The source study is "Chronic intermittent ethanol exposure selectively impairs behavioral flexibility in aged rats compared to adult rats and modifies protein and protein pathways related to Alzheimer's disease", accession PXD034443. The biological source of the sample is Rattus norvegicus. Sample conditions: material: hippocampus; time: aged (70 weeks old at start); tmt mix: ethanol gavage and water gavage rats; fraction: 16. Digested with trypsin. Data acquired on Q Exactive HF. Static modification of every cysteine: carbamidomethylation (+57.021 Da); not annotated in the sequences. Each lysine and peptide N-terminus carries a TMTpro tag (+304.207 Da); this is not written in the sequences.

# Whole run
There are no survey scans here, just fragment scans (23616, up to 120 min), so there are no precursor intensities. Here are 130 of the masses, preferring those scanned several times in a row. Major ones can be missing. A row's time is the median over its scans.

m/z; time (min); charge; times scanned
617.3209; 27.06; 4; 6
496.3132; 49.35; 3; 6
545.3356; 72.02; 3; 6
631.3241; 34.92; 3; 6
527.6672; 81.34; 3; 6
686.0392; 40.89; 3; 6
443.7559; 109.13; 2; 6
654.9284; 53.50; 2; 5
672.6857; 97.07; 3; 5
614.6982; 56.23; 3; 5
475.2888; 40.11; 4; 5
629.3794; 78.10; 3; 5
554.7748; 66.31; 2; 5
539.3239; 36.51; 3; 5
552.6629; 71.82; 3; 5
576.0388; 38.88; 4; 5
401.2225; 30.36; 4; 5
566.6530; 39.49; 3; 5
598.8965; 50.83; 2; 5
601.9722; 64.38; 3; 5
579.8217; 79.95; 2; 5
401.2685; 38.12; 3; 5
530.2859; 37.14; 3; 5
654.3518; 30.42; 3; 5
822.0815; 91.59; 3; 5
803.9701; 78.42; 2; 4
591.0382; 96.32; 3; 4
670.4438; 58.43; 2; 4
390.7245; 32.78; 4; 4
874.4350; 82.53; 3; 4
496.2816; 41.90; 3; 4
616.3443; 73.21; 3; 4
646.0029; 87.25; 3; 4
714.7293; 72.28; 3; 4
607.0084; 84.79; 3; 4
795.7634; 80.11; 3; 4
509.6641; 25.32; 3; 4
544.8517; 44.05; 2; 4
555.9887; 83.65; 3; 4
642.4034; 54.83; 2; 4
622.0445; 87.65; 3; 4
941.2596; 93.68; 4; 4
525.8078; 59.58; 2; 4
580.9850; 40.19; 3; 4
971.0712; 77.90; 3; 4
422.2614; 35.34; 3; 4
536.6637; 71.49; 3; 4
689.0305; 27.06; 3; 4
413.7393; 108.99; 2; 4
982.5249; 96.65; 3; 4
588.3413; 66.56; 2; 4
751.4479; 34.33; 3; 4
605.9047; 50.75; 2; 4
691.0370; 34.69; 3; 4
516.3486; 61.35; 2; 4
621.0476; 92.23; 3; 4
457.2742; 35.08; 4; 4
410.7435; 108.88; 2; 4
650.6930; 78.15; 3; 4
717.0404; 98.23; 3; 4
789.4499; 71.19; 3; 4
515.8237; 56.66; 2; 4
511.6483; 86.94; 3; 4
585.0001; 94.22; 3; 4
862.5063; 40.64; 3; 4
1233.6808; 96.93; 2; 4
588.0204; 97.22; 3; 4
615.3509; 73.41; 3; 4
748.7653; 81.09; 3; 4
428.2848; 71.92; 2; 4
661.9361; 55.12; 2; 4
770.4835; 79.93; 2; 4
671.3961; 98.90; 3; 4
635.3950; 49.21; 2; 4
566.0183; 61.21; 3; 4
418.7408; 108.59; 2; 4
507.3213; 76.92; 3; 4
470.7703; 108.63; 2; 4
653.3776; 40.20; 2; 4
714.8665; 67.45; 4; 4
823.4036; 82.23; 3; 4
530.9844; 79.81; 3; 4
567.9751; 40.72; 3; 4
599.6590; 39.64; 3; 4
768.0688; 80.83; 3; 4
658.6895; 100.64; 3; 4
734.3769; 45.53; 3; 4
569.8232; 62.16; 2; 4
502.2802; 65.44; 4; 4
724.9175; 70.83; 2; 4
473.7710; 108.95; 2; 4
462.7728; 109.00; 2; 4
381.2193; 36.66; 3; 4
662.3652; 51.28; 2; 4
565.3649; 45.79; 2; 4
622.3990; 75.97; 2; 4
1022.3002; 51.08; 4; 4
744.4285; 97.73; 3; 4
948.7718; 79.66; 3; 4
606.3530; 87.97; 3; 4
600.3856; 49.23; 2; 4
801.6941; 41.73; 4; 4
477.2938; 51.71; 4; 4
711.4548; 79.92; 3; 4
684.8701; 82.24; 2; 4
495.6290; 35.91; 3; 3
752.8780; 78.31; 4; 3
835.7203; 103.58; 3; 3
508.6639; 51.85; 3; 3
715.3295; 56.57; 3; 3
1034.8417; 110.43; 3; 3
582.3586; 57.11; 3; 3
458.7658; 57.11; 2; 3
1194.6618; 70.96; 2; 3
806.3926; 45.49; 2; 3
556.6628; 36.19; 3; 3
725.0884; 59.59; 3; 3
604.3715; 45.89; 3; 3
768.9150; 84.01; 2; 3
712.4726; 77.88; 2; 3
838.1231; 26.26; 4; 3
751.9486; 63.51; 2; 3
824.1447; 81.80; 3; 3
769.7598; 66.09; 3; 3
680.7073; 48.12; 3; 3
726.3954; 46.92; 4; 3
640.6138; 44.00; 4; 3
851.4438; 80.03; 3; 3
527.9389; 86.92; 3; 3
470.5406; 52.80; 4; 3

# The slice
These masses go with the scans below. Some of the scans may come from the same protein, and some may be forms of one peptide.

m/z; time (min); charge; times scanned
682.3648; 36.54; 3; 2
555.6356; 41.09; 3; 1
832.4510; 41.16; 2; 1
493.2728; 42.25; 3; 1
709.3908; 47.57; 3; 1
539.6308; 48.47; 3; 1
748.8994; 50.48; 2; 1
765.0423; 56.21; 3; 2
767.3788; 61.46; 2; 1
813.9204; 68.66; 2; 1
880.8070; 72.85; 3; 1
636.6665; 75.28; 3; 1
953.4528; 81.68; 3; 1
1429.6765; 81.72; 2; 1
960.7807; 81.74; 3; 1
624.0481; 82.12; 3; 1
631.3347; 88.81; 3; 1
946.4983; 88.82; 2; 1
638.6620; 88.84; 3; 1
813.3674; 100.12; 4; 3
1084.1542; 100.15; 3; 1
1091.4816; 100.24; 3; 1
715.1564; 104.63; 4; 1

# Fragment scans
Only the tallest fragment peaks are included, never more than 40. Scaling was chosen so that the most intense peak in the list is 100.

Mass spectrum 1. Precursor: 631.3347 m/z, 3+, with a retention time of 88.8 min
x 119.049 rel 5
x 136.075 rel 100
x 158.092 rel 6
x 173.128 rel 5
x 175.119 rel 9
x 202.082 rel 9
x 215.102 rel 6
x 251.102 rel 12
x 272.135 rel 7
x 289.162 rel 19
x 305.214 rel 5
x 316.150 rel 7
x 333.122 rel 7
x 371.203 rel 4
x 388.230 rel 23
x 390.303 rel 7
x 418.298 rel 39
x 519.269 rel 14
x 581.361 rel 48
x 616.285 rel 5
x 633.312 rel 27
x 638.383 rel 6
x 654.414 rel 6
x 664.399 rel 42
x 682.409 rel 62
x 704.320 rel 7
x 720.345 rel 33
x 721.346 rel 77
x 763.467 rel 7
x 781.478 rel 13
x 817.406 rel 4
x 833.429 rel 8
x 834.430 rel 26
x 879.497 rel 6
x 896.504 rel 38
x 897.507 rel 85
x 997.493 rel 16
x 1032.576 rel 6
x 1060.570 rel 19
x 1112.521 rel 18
Fragment assignments: y1 +R = 175.119, y3 +GG = 289.162, y4 +V = 388.230, y5 +M = 519.269, y6 +N = 633.312, y7 +S = 720.345, y8 +L = 833.429, b1 +L = 418.298, b2 +Y = 581.361, b3 +T = 682.409, b4 +V = 781.478, b5 +D = 896.504, y1-NH3 = 158.092, y3-NH3 = 272.135, y4-NH3 = 371.203, y6-NH3 = 616.285, b3-H2O = 664.399, b4-H2O = 763.467, a1 = 390.303, a3 = 654.414, int. SN = 202.082, int. VD = 215.102, int. TVD = 316.150, int. SNM = 333.122, imm Y = 136.075, tag ion = 305.214
Top hit: LYTVDYLSNMVGGR
Confidence: 99%

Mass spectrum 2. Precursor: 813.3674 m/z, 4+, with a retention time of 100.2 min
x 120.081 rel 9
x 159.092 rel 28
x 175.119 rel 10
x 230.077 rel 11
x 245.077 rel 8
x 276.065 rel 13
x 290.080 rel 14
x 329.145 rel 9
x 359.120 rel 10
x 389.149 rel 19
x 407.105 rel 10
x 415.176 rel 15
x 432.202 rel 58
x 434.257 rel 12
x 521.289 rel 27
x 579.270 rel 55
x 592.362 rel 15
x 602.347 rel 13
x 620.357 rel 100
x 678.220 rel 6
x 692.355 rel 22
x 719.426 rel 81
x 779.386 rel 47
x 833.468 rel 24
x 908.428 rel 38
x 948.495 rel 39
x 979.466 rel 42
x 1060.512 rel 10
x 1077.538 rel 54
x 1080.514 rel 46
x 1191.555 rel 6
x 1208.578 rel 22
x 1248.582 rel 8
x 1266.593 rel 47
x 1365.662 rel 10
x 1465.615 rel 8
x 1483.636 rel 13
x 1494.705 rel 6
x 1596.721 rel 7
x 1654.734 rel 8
Fragment assignments: y1 +R = 175.119, y3 +PC = 432.202, y4 +F = 579.270, y5 +L = 692.355, y6 +S = 779.386, y7 +E = 908.428, y8 +A = 979.466, y9 +T = 1080.514, y10 +W = 1266.593, y11 +V = 1365.662, y12 +E = 1494.705, y13 +C = 1654.734, b1 +E = 434.257, b2 +S = 521.289, b3 +V = 620.357, b4 +V = 719.426, b5 +N = 833.468, b6 +D = 948.495, b7 +E = 1077.538, b8 +M = 1208.578, b10 +CD = 1483.636, b11 +I = 1596.721, y3-NH3 = 415.176, y10-H2O = 1248.582, b3-H2O = 602.347, b7-NH3 = 1060.512, b8-NH3 = 1191.555, b10-H2O = 1465.615, a3 = 592.362, int. ND = 230.077, int. DE = 245.077, int. CD = 276.065, int. CE = 290.080, int. VND = 329.145, int. NDE = 359.120, int. CDI = 389.149, int. MCD = 407.105, imm F = 120.081, imm W = 159.092
Top hit: ESVVNDEMCDICEVWTAESLFPCR
Confidence: 99%

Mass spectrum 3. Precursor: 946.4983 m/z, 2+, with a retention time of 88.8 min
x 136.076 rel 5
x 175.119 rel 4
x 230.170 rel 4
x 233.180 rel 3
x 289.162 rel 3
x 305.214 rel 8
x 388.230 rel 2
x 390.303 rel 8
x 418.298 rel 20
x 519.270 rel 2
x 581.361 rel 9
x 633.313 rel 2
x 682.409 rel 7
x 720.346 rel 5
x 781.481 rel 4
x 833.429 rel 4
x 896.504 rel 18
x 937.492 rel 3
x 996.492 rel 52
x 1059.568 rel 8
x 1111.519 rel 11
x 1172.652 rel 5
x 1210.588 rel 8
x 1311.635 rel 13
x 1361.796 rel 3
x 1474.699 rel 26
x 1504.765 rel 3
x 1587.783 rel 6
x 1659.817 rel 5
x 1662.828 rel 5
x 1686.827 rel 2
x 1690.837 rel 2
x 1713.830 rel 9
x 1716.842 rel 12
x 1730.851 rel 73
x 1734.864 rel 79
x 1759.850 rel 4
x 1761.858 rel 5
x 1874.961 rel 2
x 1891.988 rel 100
The same neutral mass as scan 1, at another charge and at about the same time. Shared peaks include scan 1's b5, y1, y3, y4, y5, y6, y7 and y8.
Fragment assignments: y1 +R = 175.119, y3 +GG = 289.162, y4 +V = 388.230, y5 +M = 519.270, y6 +N = 633.313, y7 +S = 720.346, y8 +L = 833.429, y9 +Y = 996.492, y10 +D = 1111.519, y11 +V = 1210.588, y12 +T = 1311.635, y13 +Y = 1474.699, b1 +L = 418.298, b2 +Y = 581.361, b3 +T = 682.409, b4 +V = 781.481, b5 +D = 896.504, b6 +Y = 1059.568, b7 +L = 1172.652, b10 +SNM = 1504.765, a1 = 390.303, precursor-H2O(2+) = 937.492, precursor = 1891.988, imm Y = 136.076, tag ion = 305.214
Top hit: LYTVDYLSNMVGGR
Confidence: 99%

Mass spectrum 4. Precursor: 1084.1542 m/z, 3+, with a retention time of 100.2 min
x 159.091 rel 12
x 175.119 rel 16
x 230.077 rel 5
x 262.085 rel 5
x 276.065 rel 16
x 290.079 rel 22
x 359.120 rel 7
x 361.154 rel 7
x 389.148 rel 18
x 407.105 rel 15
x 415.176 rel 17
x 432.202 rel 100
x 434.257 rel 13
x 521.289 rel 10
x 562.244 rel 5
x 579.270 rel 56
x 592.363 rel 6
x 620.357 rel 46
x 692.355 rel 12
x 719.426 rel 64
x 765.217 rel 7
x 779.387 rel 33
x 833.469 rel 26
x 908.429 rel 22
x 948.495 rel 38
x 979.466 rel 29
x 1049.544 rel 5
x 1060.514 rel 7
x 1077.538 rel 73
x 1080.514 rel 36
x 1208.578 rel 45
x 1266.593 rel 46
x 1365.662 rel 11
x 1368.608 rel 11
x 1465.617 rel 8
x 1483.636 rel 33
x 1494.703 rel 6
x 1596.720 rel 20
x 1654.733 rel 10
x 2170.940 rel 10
The same neutral mass as scan 2, in a different charge state and at about the same time. Recurring here: scan 2's y6, y7, y8, y9, y10, y11, y12 and y13.
Fragment assignments: y1 +R = 175.119, y3 +PC = 432.202, y4 +F = 579.270, y5 +L = 692.355, y6 +S = 779.387, y7 +E = 908.429, y8 +A = 979.466, y9 +T = 1080.514, y10 +W = 1266.593, y11 +V = 1365.662, y12 +E = 1494.703, y13 +C = 1654.733, b1 +E = 434.257, b2 +S = 521.289, b3 +V = 620.357, b4 +V = 719.426, b5 +N = 833.469, b6 +D = 948.495, b7 +E = 1077.538, b8 +M = 1208.578, b9 +C = 1368.608, b10 +D = 1483.636, b11 +I = 1596.720, b15 = 2170.940, y3-NH3 = 415.176, y4-NH3 = 562.244, b7-NH3 = 1060.514, b10-H2O = 1465.617, a3 = 592.363, a7 = 1049.544, int. ND = 230.077, int. CE-CO = 262.085, int. CD = 276.065, int. CE = 290.079, int. NDE = 359.120, int. CDI = 389.148, int. MCD = 407.105, imm W = 159.091
Top hit: ESVVNDEMCDICEVWTAESLFPCR
Confidence: 99%

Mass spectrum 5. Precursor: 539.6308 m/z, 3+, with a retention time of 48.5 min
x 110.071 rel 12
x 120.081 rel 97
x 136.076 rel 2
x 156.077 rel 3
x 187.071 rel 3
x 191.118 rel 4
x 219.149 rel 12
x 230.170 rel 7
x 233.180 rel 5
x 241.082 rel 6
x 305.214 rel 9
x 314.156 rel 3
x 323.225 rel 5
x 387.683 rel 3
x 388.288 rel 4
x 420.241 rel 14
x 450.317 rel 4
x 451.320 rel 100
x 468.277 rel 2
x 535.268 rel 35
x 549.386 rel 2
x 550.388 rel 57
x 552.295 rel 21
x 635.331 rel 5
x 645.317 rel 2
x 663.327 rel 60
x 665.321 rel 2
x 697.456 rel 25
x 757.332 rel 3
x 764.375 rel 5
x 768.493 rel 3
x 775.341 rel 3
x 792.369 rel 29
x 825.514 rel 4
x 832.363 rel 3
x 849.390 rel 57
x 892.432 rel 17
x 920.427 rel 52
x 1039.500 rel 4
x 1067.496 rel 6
Fragment assignments: y1 +K = 451.320, y2 +V = 550.388, y3 +F = 697.456, y4 +A = 768.493, y5 +G = 825.514, b1 +D = 420.241, b2 +D = 535.268, b3 +Q = 663.327, b4 +E = 792.369, b5 +G = 849.390, b6 +A = 920.427, b7 +F = 1067.496, b3-H2O = 645.317, b4-NH3 = 775.341, b5-NH3 = 832.363, a3 = 635.331, a4 = 764.375, a6 = 892.432, a7 = 1039.500, int. EG = 187.071, imm F = 120.081, tag ion = 305.214
Top hit: DDQEGAFVK
Confidence: 99%

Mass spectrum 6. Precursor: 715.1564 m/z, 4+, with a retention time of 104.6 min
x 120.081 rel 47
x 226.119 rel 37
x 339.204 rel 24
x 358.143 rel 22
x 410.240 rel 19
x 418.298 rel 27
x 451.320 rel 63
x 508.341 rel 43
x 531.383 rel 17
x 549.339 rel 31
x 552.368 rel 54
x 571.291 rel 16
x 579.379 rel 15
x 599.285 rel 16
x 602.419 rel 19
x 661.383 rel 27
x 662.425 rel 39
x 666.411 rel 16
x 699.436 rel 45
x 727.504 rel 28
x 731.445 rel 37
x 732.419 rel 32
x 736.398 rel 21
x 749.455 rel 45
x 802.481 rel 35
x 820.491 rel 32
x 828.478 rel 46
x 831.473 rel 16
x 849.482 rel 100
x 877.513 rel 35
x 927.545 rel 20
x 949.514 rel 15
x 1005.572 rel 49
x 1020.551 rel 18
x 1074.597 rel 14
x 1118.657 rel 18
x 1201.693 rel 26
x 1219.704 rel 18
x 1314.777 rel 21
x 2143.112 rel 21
Fragment assignments: y1 +K = 451.320, y2 +T = 552.368, y3 +F = 699.436, y4 +E = 828.478, y5 +V = 927.545, b1 +L = 418.298, b2 +M = 549.339, b3 +I = 662.425, b4 +S = 749.455, b5 +A = 820.491, b6 +G = 877.513, b7 +Q = 1005.572, b8 +L = 1118.657, b9 +T = 1219.704, b4-H2O = 731.445, b5-H2O = 802.481, b9-H2O = 1201.693, b10-H2O = 1314.777, int. PME = 358.143, int. PMEAGL = 599.285, imm F = 120.081
Top hit: LMISAGQLTLPMEAGLVEFTK
Confidence: 99%

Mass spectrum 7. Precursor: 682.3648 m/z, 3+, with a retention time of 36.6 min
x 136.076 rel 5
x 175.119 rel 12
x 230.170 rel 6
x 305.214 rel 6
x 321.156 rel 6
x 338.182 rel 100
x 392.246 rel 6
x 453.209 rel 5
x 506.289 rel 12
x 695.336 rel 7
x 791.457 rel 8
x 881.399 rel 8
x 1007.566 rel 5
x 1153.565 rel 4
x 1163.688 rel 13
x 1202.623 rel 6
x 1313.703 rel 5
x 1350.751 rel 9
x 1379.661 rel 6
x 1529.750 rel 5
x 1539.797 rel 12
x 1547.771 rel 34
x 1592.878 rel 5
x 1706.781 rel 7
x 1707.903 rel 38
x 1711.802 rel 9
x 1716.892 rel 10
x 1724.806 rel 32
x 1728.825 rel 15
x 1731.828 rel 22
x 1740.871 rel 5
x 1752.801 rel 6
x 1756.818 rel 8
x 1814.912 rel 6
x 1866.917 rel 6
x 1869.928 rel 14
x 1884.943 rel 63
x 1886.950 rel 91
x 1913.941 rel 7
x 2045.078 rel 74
Fragment assignments: y1 +R = 175.119, y2 +Y = 338.182, y3 +D = 453.209, y5 +IE = 695.336, y7 +GE = 881.399, y8 +K = 1313.703, y10 +PE = 1539.797, b1 +S = 392.246, b2 +N = 506.289, b7 = 1350.751, b9 +IE = 1592.878, b10 +D = 1707.903, y2-NH3 = 321.156, precursor = 2045.078, imm Y = 136.076, tag ion = 305.214
Top hit: SNPEKGEIEDYR
Confidence: 99%

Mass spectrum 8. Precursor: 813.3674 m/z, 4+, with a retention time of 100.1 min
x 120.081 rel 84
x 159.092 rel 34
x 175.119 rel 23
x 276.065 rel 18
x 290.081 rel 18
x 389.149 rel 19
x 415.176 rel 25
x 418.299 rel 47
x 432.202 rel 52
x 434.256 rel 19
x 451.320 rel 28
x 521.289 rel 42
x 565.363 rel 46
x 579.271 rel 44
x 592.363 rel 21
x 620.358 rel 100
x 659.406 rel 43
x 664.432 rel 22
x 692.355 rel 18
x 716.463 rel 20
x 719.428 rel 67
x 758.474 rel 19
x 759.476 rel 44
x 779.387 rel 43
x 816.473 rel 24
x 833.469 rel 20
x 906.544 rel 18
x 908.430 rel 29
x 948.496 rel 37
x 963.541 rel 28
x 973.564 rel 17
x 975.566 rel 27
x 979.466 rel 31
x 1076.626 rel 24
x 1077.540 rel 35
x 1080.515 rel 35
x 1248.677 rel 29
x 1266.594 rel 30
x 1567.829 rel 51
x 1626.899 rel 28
The same precursor as scan 2 and at about the same time. Recurring here: that scan's y3, y4, y5, y6, y7, y8, y9 and y10.
Fragment assignments: y1 +R = 175.119, y3 +PC = 432.202, y4 +F = 579.271, y5 +L = 692.355, y6 +S = 779.387, y7 +E = 908.430, y8 +A = 979.466, y9 +T = 1080.515, y10 +W = 1266.594, b1 +E = 434.256, b2 +S = 521.289, b3 +V = 620.358, b4 +V = 719.428, b5 +N = 833.469, b6 +D = 948.496, b7 +E = 1077.540, y3-NH3 = 415.176, a3 = 592.363, int. CD = 276.065, int. CE = 290.081, int. CDI = 389.149, imm F = 120.081, imm W = 159.092
Top hit: ESVVNDEMCDICEVWTAESLFPCR
Confidence: 99%

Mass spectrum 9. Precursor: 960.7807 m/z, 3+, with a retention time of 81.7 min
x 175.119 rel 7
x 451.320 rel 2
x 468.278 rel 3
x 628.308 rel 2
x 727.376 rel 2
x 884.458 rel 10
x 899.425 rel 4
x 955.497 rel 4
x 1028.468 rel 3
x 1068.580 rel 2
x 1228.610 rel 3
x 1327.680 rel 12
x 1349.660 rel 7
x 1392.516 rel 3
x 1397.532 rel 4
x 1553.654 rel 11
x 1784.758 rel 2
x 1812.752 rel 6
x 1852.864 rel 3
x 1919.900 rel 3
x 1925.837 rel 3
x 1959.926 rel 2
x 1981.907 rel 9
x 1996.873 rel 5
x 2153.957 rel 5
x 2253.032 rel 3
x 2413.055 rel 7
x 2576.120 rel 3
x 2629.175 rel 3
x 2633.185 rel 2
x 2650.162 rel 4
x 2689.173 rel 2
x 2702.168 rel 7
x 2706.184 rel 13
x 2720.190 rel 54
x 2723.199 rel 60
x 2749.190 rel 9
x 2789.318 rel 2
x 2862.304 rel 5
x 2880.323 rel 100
Fragment assignments: y1 +R = 175.119, y8 = 884.458, y9 +A = 955.497, y10 +L = 1068.580, y11 +C = 1228.610, y12 +V = 1327.680, y17 = 1852.864, y18 +E = 1981.907, y20 +GD = 2153.957, y21 +V = 2253.032, y22 +C = 2413.055, b1 +Y = 468.278, b2 +C = 628.308, b3 +V = 727.376, b5 +GD = 899.425, b6 +E = 1028.468, b11 = 1553.654, b13 +VC = 1812.752, b14 +L = 1925.837, b15 +A = 1996.873, b22-NH3 = 2689.173, a13 = 1784.758, precursor = 2880.323
Top hit: YCVGDEVSMADVCLAPQVANAER with a sodium ion in place of a proton (+21.982 Da) (unlocalised)
Confidence: 90%

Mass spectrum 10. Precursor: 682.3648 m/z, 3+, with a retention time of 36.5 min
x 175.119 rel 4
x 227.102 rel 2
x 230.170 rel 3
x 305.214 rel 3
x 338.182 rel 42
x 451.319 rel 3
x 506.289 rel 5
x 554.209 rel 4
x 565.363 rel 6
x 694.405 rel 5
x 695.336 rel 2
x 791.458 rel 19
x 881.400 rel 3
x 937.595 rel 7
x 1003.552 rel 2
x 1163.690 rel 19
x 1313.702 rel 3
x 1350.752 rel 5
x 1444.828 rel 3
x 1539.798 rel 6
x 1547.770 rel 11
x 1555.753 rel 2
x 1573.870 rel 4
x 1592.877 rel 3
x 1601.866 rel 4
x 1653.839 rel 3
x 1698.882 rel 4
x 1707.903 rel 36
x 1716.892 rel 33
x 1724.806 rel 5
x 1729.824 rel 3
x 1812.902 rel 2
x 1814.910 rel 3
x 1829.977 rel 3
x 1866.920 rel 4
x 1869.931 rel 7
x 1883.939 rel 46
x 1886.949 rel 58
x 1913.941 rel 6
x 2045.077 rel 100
Same precursor as scan 7 and at about the same time. The peaks in common include scan 7's b9, b10, y1, y2, y5, y7, y8 and y10.
Fragment assignments: y1 +R = 175.119, y2 +Y = 338.182, y5 +IED = 695.336, y7 +GE = 881.400, y8 +K = 1313.702, y10 +PE = 1539.798, y11 +N = 1653.839, b2 +SN = 506.289, b7 = 1350.752, b9 +IE = 1592.877, b10 +D = 1707.903, precursor = 2045.077, tag ion = 305.214
Top hit: SNPEKGEIEDYR
Confidence: 99%

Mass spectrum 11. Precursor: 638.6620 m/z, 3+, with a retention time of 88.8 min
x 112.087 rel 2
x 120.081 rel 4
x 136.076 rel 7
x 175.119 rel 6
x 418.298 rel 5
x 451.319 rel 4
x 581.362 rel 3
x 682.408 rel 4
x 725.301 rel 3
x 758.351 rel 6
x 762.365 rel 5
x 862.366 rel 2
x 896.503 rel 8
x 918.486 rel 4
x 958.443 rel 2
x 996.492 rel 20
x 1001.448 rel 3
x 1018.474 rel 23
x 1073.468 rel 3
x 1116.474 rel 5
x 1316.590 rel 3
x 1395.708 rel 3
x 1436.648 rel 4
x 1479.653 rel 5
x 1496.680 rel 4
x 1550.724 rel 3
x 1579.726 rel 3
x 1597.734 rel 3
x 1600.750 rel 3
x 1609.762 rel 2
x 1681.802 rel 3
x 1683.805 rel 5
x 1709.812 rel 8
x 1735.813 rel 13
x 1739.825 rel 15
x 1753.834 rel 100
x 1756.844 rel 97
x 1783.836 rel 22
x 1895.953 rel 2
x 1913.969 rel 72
Fragment assignments: y1 +R = 175.119, y9 = 996.492, y13 = 1496.680, b1 +L = 418.298, b2 +Y = 581.362, b3 +T = 682.408, b5 +VD(na) = 918.486, b9 = 1395.708, y10-NH3 = 1116.474, y12-NH3 = 1316.590, y13-NH3 = 1479.653, precursor = 1913.969, imm R-NH3 = 112.087, imm Y = 136.076
Top hit: LYTVDYLSNMVGGR with a sodium ion in place of a proton (+21.982 Da) (unlocalised)
Confidence: 40%
Other contenders: something else - 60%

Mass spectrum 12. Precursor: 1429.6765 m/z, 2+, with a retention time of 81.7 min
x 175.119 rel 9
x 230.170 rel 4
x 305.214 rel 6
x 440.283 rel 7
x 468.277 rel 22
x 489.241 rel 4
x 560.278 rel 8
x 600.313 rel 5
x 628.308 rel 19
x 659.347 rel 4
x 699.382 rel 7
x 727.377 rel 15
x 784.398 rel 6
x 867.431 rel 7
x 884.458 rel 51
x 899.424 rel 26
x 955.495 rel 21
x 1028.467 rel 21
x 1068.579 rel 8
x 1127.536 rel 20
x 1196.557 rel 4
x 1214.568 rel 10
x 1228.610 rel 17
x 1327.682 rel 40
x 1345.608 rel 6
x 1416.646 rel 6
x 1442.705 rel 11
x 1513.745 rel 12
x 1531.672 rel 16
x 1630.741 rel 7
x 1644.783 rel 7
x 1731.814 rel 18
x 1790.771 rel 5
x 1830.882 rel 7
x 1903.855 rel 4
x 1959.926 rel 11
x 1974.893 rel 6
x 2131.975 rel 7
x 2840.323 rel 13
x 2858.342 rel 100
Compared with scan 9, this peptide measures about 21.98 Da lighter. Recurring here: that scan's b5, b6, y1, y8, y9, y10, y11 and y12. Moved by the same mass: that scan's b11 to 1531.672, b13 to 1790.771, b14 to 1903.855, b15 to 1974.893, y17 to 1830.882.
Fragment assignments: y1 +R = 175.119, y4 +NAE = 489.241, y5 +A = 560.278, y6 +V = 659.347, y8 +PQ = 884.458, y9 +A = 955.495, y10 +L = 1068.579, y11 +C = 1228.610, y12 +V = 1327.682, y13 +D = 1442.705, y14 +A = 1513.745, y15 +M = 1644.783, y16 +S = 1731.814, y17 +V = 1830.882, y18 +E = 1959.926, y20 +GD = 2131.975, b1 +Y = 468.277, b2 +C = 628.308, b3 +V = 727.377, b4 +G = 784.398, b5 +D = 899.424, b6 +E = 1028.467, b7 +V = 1127.536, b8 +S = 1214.568, b9 +M = 1345.608, b10 +A = 1416.646, b11 +D = 1531.672, b12 +V = 1630.741, b13 +C = 1790.771, b14 +L = 1903.855, b15 +A = 1974.893, y8-NH3 = 867.431, b8-H2O = 1196.557, a1 = 440.283, a2 = 600.313, a3 = 699.382, precursor = 2858.342, tag ion = 305.214
Top hit: YCVGDEVSMADVCLAPQVANAER
Confidence: 99%

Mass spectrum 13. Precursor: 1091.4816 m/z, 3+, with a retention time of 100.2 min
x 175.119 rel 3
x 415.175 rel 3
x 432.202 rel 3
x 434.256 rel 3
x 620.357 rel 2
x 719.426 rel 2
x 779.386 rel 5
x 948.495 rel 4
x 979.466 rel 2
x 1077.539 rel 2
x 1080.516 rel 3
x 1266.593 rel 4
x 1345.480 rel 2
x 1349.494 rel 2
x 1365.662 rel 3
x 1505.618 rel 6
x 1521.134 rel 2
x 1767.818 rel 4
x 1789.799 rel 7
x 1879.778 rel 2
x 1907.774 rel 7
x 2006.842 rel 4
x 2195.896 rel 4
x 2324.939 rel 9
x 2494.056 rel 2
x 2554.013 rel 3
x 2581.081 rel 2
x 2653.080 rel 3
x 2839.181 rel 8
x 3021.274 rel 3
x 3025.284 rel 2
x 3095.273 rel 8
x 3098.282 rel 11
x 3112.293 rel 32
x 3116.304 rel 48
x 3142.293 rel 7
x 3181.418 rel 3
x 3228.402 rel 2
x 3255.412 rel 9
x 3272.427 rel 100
Relative to scan 4, the neutral mass is about 21.98 Da heavier. The peaks in common include scan 4's b7, y1, y3, y6, y8, y9, y10 and y11. Shifted by that mass: that scan's b10 to 1505.618.
Fragment assignments: y1 +R = 175.119, y3 +PC = 432.202, y6 +SLF = 779.386, y8 +AE = 979.466, y9 +T = 1080.516, y10 +W = 1266.593, y11 +V = 1365.662, y14 +ICE = 1767.818, y17 +MCD(na) = 2195.896, y18 +E = 2324.939, y20 +ND = 2554.013, y21 +V = 2653.080, y23 +SV = 2839.181, b1 +E = 434.256, b3 +SV = 620.357, b4 +V = 719.426, b6 +ND = 948.495, b7 +E = 1077.539, b10 +MCD(na) = 1505.618, b13 +ICE = 1907.774, b14 +V = 2006.842, b18 = 2494.056, b19 +S = 2581.081, y3-NH3 = 415.175, a13 = 1879.778, precursor = 3272.427
Top hit: ESVVNDEMCDICEVWTAESLFPCR with a sodium ion in place of a proton (+21.982 Da) (unlocalised)
Confidence: 90%

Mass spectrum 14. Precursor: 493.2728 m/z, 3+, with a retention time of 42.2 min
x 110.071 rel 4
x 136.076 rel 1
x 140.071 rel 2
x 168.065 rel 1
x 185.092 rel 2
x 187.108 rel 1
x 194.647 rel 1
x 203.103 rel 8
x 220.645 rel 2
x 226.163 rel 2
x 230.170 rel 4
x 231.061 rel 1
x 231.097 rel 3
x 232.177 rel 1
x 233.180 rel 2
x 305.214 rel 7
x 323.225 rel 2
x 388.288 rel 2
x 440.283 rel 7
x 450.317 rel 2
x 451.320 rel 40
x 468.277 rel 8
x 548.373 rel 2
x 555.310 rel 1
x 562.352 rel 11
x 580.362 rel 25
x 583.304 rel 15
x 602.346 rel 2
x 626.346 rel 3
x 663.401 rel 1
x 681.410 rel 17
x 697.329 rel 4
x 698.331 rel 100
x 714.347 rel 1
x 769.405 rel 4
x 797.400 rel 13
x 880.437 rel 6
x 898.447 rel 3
Fragment assignments: y1 +K = 451.320, y1(2+) = 226.163, y2 +E = 580.362, y3 +T = 681.410, b1 +Y = 468.277, b2 +D = 583.304, b3 +D = 698.331, b4 +V = 797.400, b5 +T = 898.447, y2-H2O = 562.352, y3-H2O = 663.401, b5-H2O = 880.437, a1 = 440.283, a2 = 555.310, a4 = 769.405, int. TE-CO = 203.103, int. DD = 231.061, int. TE = 231.097, imm Y = 136.076, tag ion = 305.214
Top hit: YDDVTEK
Confidence: 99%

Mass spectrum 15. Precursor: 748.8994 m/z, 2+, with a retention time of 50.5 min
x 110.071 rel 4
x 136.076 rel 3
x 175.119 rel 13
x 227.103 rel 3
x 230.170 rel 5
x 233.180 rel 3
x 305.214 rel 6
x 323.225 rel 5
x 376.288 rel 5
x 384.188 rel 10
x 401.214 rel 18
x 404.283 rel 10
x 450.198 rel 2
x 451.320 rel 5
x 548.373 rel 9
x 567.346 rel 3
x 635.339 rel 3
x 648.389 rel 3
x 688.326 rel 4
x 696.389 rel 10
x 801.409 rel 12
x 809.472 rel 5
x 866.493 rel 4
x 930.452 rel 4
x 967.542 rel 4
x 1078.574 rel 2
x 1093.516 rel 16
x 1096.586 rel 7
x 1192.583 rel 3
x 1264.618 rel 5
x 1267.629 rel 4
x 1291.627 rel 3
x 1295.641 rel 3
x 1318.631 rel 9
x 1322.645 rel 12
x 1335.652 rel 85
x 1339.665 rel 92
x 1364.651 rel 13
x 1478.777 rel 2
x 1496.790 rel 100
Fragment assignments: y1 +R = 175.119, y3 +PE = 401.214, y6 +GTE = 688.326, y7 +L = 801.409, y8 +E = 930.452, y9 +Y = 1093.516, b1 +V = 404.283, b2 +Y = 567.346, b3 +E = 696.389, b4 +L = 809.472, b5 +G = 866.493, b6 +T = 967.542, b7 +E = 1096.586, y3-NH3 = 384.188, b7-H2O = 1078.574, a1 = 376.288, precursor = 1496.790, imm Y = 136.076, tag ion = 305.214
Top hit: VYELGTEPER
Confidence: 99%

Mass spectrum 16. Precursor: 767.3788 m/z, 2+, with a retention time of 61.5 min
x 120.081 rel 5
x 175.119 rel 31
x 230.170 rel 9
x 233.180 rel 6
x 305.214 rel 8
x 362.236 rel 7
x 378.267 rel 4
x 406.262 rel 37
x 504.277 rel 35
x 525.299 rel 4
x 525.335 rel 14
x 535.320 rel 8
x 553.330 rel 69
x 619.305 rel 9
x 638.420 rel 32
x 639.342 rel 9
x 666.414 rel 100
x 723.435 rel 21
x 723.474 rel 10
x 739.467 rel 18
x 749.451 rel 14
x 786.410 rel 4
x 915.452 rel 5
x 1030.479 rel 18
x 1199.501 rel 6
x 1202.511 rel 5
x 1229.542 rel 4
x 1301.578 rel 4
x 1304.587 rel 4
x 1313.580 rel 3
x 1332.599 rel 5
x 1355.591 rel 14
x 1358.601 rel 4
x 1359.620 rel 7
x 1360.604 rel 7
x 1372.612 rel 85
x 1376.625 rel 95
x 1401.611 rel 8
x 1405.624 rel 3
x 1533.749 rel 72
Fragment assignments: y1 +R = 175.119, y4 +LTD = 504.277, y5 +D = 619.305, b1 +G = 362.236, b2 +Y = 525.299, b3 +N = 639.342, b4 +F = 786.410, b5 +E = 915.452, b6 +D = 1030.479, precursor = 1533.749, imm F = 120.081, tag ion = 305.214
Top hit: GYNFEDLTDR
Confidence: 99%

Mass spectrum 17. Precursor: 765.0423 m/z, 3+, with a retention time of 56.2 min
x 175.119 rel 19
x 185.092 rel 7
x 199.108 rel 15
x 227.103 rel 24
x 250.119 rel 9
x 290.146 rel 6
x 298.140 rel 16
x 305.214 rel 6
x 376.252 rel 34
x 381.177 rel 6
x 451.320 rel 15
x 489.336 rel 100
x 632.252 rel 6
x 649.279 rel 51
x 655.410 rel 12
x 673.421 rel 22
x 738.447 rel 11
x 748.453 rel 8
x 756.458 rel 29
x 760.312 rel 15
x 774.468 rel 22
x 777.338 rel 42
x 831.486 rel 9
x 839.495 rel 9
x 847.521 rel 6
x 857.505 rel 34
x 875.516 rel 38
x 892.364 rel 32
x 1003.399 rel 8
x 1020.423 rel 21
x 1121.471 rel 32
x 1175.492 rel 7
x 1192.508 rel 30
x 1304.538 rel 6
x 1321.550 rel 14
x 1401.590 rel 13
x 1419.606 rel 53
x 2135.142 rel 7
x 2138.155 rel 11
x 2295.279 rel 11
Fragment assignments: y1 +R = 175.119, y2 +D = 290.146, y5 +PMM = 649.279, y6 +Q = 777.338, y7 +D = 892.364, y8 +Q = 1020.423, y9 +T = 1121.471, y10 +A = 1192.508, y11 +E = 1321.550, b1 +A = 376.252, b2 +L = 489.336, b4 +PS = 673.421, b5 +T = 774.468, b6 +T = 875.516, y5-NH3 = 632.252, y6-NH3 = 760.312, y8-NH3 = 1003.399, y10-NH3 = 1175.492, b4-H2O = 655.410, b5-H2O = 756.458, b6-H2O = 857.505, a6 = 847.521, int. PS = 185.092, int. TP = 199.108, int. PE = 227.103, int. PEA = 298.140, tag ion = 305.214
Top hit: ALPSTTPEATQDQPMMDR
Confidence: 99%

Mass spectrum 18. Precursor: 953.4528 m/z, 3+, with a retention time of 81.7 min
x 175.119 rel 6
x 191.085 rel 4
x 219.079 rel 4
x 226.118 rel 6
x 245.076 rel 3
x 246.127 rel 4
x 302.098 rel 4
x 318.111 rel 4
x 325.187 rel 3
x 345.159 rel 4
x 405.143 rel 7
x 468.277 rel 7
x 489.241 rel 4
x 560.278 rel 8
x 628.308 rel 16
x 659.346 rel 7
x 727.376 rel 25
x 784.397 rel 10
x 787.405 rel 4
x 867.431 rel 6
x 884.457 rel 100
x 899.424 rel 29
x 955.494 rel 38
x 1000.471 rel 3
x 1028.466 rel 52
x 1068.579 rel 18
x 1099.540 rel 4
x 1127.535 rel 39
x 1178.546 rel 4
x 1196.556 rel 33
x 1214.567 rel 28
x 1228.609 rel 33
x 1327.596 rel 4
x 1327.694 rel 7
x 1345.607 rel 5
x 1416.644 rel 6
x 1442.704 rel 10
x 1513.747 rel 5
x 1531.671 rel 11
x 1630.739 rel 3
The same neutral mass as scan 12, at another charge and at about the same time. Shared peaks include that scan's y5, y6, y8, y9, y10, y11, y13 and y14.
Fragment assignments: y1 +R = 175.119, y4 +NAE = 489.241, y5 +A = 560.278, y6 +V = 659.346, y7 +Q = 787.405, y8 +P = 884.457, y9 +A = 955.494, y10 +L = 1068.579, y11 +C = 1228.609, y13 +DV = 1442.704, y14 +A = 1513.747, b1 +Y = 468.277, b2 +C = 628.308, b3 +V = 727.376, b4 +G = 784.397, b5 +D = 899.424, b6 +E = 1028.466, b7 +V = 1127.535, b8 +S = 1214.567, b9 +M = 1345.607, b10 +A = 1416.644, b11 +D = 1531.671, b12 +V = 1630.739, y8-NH3 = 867.431, b8-H2O = 1196.556, b9-H2O = 1327.596, a6 = 1000.471, a7 = 1099.540, int. SM-CO = 191.085, int. SM = 219.079, int. PQ = 226.118, int. DE = 245.076, int. GDE = 302.098, int. MAD = 318.111, int. PQV = 325.187, int. CLA = 345.159, int. SMAD = 405.143
Top hit: YCVGDEVSMADVCLAPQVANAER
Confidence: 99%

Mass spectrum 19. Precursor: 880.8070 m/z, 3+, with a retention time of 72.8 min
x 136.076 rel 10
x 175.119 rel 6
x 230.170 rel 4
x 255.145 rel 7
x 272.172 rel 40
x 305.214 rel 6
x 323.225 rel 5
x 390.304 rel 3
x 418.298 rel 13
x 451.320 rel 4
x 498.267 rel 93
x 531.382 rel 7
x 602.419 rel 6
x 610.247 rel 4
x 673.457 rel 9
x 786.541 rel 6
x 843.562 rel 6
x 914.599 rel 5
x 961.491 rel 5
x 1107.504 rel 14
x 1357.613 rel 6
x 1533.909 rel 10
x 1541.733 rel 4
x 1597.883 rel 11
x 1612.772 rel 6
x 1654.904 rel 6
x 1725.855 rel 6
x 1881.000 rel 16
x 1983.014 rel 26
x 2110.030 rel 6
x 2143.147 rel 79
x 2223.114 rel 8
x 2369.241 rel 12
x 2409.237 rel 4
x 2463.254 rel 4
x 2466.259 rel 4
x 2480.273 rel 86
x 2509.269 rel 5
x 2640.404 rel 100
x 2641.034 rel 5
Fragment assignments: y1 +R = 175.119, y2 +P = 272.172, y4 +PE = 498.267, y10 = 1107.504, y20 = 2110.030, y21 +I = 2223.114, b1 +L = 418.298, b2 +I = 531.382, b3 +A = 602.419, b4 +A = 673.457, b5 +L = 786.541, b6 +G = 843.562, b7 +A = 914.599, b12 = 1533.909, b18 = 2143.147, b20 +PE = 2369.241, y2-NH3 = 255.145, a1 = 390.304, precursor = 2640.404, int. PPGEND = 610.247, imm Y = 136.076, tag ion = 305.214
Top hit: LIAALGAYTAQRPPGENDPEPR
Confidence: 99%

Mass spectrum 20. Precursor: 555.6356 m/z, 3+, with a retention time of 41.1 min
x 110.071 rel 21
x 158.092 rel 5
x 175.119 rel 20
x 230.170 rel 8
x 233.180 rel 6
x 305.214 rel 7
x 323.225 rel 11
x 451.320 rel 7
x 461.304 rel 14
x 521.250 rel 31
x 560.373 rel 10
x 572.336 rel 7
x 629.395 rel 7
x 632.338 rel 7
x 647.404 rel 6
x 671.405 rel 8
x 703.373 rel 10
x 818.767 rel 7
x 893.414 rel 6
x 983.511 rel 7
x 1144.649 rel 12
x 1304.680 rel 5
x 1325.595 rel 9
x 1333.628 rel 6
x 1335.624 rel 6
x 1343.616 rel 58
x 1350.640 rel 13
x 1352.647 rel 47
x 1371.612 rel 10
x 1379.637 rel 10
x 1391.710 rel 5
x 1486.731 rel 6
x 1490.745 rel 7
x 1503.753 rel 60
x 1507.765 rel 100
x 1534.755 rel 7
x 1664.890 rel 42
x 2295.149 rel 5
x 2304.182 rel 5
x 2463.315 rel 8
Fragment assignments: y1 +R = 175.119, y5 = 632.338, y6 +A = 703.373, b2 +GV = 461.304, b3 +V = 560.373, b4 +S = 647.404, y1-NH3 = 158.092, b4-H2O = 629.395, tag ion = 305.214
Top hit: GVVSAQDASLQER via the M+1 peak
Confidence: 90%

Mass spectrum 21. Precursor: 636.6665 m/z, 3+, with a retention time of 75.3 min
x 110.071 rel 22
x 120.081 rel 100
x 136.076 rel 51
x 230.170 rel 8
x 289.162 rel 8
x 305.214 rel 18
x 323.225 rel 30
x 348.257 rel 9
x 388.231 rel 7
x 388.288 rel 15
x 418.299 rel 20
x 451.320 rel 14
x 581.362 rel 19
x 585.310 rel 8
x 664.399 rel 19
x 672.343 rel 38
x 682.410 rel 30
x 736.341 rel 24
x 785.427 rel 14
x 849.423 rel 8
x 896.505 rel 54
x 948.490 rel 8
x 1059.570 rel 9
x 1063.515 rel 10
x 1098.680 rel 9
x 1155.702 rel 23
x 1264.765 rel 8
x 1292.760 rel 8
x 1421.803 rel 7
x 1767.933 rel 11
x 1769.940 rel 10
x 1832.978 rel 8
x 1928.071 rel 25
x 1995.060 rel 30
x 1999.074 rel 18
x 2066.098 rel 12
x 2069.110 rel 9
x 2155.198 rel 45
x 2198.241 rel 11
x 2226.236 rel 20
Against scan 1, the neutral mass is about 16.00 Da heavier. The peaks in common include scan 1's b1, b2, b3, b5, y3 and y4. Moved by the same mass: scan 1's y7 to 736.341, y8 to 849.423.
Fragment assignments: y3 +GGR = 289.162, y4 +V = 388.231, y7 +SNM(ox) = 736.341, y8 +L = 849.423, b1 +L = 418.299, b2 +Y = 581.362, b3 +T = 682.410, b5 +VD = 896.505, b6 +Y = 1059.570, y6-CH4SO = 585.310, y7-CH4SO = 672.343, y8-CH4SO = 785.427, y9-CH4SO = 948.490, y10-CH4SO = 1063.515, b3-H2O = 664.399, imm Y = 136.076, tag ion = 305.214
Top hit: LYTVDYLSNM(ox)VGGR
Confidence: 99%

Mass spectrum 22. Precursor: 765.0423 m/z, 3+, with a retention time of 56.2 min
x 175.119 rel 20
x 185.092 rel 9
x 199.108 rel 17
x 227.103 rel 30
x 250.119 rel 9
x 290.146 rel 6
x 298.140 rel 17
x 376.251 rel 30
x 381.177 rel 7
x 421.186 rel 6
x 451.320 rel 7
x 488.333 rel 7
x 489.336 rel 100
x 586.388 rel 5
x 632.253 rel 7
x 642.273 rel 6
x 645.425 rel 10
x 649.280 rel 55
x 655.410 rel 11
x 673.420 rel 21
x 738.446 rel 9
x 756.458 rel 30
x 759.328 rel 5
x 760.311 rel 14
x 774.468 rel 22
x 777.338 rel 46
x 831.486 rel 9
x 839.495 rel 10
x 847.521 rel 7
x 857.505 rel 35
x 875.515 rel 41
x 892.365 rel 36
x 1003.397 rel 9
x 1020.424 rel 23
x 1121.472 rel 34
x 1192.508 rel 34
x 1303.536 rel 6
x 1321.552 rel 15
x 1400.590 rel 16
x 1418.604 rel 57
Same precursor as scan 17 and at about the same time. Recurring here: that scan's y2, y5, y6, y7, y8, y9, y10 and y11.
Fragment assignments: y1 +R = 175.119, y2 +D = 290.146, y3 +M = 421.186, y5 +PM = 649.280, y6 +Q = 777.338, y7 +D = 892.365, y8 +Q = 1020.424, y9 +T = 1121.472, y10 +A = 1192.508, y11 +E = 1321.552, y12 +P = 1418.604, b1 +A = 376.251, b2 +L = 489.336, b3 +P = 586.388, b4 +S = 673.420, b5 +T = 774.468, b6 +T = 875.515, y5-NH3 = 632.253, y6-H2O = 759.328, y6-NH3 = 760.311, y8-NH3 = 1003.397, y11-H2O = 1303.536, y12-H2O = 1400.590, b4-H2O = 655.410, b5-H2O = 756.458, b6-H2O = 857.505, a4 = 645.425, a6 = 847.521, int. PS = 185.092, int. TP = 199.108, int. PE = 227.103, int. PEA = 298.140, int. PEATQD = 642.273
Top hit: ALPSTTPEATQDQPMMDR
Confidence: 99%

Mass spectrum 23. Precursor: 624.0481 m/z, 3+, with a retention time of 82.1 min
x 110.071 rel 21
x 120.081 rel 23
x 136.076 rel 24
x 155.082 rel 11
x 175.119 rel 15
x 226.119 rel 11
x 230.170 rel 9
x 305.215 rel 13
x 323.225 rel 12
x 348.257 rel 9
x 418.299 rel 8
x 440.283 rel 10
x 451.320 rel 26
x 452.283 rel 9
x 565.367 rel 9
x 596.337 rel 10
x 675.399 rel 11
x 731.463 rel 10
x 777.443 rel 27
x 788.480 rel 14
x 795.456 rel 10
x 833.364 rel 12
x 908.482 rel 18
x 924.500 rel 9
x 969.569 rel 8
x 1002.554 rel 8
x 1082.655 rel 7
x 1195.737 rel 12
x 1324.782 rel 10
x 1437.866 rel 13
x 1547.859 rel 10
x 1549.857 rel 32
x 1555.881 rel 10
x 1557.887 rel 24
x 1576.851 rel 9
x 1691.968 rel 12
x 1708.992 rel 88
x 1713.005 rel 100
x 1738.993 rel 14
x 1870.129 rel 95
Fragment assignments: y1 +R = 175.119, y10 = 1082.655, y11 +I = 1195.737, y12 +E = 1324.782, y13 +L = 1437.866, b4 = 675.399, b5 +I = 788.480, precursor = 1870.129, tag ion = 305.215
Top hit: GALEISQ(-nh3)TLLGIIVR
Confidence: 35%
Other contenders: something else - 65%

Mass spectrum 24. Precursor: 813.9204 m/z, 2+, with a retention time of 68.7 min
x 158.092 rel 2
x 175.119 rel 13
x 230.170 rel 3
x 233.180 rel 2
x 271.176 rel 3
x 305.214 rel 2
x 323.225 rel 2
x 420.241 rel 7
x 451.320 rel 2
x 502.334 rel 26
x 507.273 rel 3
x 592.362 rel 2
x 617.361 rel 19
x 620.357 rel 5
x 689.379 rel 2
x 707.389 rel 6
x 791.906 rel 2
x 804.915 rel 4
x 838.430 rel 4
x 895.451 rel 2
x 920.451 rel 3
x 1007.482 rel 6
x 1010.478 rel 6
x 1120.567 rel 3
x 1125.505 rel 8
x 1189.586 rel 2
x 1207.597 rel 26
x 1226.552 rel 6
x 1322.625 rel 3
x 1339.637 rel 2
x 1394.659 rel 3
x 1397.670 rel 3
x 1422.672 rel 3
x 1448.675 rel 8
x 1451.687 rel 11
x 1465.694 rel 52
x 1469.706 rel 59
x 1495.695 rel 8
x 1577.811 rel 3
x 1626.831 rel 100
Fragment assignments: y1 +R = 175.119, y4 +TLL = 502.334, y5 +D = 617.361, y8 +MGD = 920.451, y9 +S = 1007.482, y10 +L = 1120.567, y11 +S = 1207.597, b1 +D = 420.241, b2 +S = 507.273, b3 +L = 620.357, b4 +S = 707.389, b5 +M = 838.430, b6 +G = 895.451, b7 +D = 1010.478, b8 +D = 1125.505, b9 +T = 1226.552, b10 +L = 1339.637, y1-NH3 = 158.092, y2-NH3 = 271.176, y11-H2O = 1189.586, b4-H2O = 689.379, a3 = 592.362, precursor-H2O(2+) = 804.915, precursor = 1626.831, tag ion = 305.214
Top hit: DSLSMGDDTLLR
Confidence: 99%

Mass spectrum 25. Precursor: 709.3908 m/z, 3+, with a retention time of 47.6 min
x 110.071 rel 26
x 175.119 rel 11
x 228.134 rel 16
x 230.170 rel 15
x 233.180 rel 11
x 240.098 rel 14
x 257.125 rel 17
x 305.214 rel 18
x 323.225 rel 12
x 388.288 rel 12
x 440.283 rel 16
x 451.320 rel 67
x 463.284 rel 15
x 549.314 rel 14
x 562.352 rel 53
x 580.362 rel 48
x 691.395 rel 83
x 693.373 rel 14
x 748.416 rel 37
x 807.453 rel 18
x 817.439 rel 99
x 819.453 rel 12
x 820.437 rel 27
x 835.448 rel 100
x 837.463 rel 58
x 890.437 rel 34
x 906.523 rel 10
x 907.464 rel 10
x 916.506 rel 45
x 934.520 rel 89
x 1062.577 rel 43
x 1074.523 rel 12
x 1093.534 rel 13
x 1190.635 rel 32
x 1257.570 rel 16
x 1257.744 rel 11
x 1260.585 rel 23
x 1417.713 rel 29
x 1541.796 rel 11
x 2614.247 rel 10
Fragment assignments: y1 +K = 451.320, y2 +E = 580.362, y4 +QE = 837.463, b2 +GT = 463.284, b3 +V = 562.352, b4 +E = 691.395, b5 +G = 748.416, b6 +S = 835.448, b7 +V = 934.520, b8 +Q = 1062.577, b9 +Q = 1190.635, y4-H2O = 819.453, y4-NH3 = 820.437, b6-H2O = 817.439, b7-H2O = 916.506, a6 = 807.453, a7 = 906.523, int. VQ = 228.134, int. QQ = 257.125, tag ion = 305.214
Top hit: GTVEGSVQQVQEEK
Confidence: 99%

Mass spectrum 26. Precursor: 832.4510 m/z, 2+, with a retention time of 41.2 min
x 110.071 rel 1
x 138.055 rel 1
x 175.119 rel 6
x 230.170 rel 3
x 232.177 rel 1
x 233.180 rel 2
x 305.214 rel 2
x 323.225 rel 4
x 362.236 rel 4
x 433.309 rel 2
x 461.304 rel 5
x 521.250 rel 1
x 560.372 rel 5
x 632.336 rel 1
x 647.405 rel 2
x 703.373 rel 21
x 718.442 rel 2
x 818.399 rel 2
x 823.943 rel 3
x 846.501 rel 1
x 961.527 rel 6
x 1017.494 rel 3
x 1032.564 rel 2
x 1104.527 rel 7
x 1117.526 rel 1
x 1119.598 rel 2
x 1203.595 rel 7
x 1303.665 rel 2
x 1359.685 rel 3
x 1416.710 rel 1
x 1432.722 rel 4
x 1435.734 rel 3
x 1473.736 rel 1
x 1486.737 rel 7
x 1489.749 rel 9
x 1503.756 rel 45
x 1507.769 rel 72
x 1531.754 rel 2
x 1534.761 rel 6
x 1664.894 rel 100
Fragment assignments: y1 +R = 175.119, y5 = 632.336, y6 +A = 703.373, y7 +D = 818.399, y9 +AQ = 1017.494, y10 +S = 1104.527, y11 +V = 1203.595, b1 +G = 362.236, b2 +V = 461.304, b3 +V = 560.372, b4 +S = 647.405, b5 +A = 718.442, b6 +Q = 846.501, b7 +D = 961.527, b8 +A = 1032.564, b9 +S = 1119.598, a2 = 433.309, precursor-NH3(2+) = 823.943, tag ion = 305.214
Top hit: GVVSAQDASLQER
Confidence: 99%

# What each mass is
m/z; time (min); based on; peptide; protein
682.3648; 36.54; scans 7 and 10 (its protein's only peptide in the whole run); SNPEKGEIEDYR; Pnpt1 (rests on one peptide)
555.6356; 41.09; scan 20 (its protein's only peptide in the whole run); GVVSAQDASLQER via the M+1 peak; Ccp110 (rests on one peptide)
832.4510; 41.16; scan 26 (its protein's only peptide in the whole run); GVVSAQDASLQER; Ccp110 (rests on one peptide)
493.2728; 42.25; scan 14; YDDVTEK; Bcap31
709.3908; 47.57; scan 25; GTVEGSVQQVQEEK; Phf24
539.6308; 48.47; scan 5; DDQEGAFVK; Blmh
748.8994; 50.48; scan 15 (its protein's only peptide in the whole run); VYELGTEPER; Arid1b (rests on one peptide)
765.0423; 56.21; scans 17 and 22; ALPSTTPEATQDQPMMDR; Tacc1
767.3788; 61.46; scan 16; GYNFEDLTDR; Wdr26
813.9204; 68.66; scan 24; DSLSMGDDTLLR; Ptprn2
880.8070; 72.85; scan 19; LIAALGAYTAQRPPGENDPEPR; Ptprn2
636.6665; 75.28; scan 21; LYTVDYLSNM(ox)VGGR; Blmh
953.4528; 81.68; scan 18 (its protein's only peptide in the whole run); YCVGDEVSMADVCLAPQVANAER; Gstz1 (rests on one peptide)
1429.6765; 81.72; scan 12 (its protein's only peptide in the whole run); YCVGDEVSMADVCLAPQVANAER; Gstz1 (rests on one peptide)
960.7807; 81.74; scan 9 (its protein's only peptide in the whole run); YCVGDEVSMADVCLAPQVANAER + a sodium ion in place of a proton (+21.982 Da) (site open); Gstz1 (rests on one peptide)
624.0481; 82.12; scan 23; GALEISQ(-nh3)TLLGIIVR (only a guess); Wdr26, if the peptide is right
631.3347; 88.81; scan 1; LYTVDYLSNMVGGR; Blmh
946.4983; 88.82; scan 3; LYTVDYLSNMVGGR; Blmh
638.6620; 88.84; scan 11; LYTVDYLSNMVGGR with a sodium ion in place of a proton (+21.982 Da) (unlocalised) (only a guess); Blmh, if the peptide is right
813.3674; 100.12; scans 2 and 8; ESVVNDEMCDICEVWTAESLFPCR; Phf24
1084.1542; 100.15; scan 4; ESVVNDEMCDICEVWTAESLFPCR; Phf24
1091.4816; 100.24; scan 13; ESVVNDEMCDICEVWTAESLFPCR with a sodium ion in place of a proton (+21.982 Da) (unlocalised); Phf24
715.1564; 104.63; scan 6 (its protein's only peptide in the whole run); LMISAGQLTLPMEAGLVEFTK; Lpcat2 (rests on one peptide)

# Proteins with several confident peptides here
- Scans 1, 3, 5 and 21: 2 peptides of Bleomycin hydrolase (Blmh, P70645). These scans cover residues 283-296 and 383-391 of its 454 residues. Scan 11 may belong here too.
- Scans 2, 4, 8, 13 and 25: 2 peptides of PHD finger protein 24 (Phf24, A0A8I6GMB9). These scans cover residues 46-59 and 125-148 of its 400 residues.
- Scans 19 and 24: 2 peptides of Receptor-type tyrosine-protein phosphatase N2 (Ptprn2, Q63475). These scans cover residues 238-259 and 290-301 of its 1004 residues.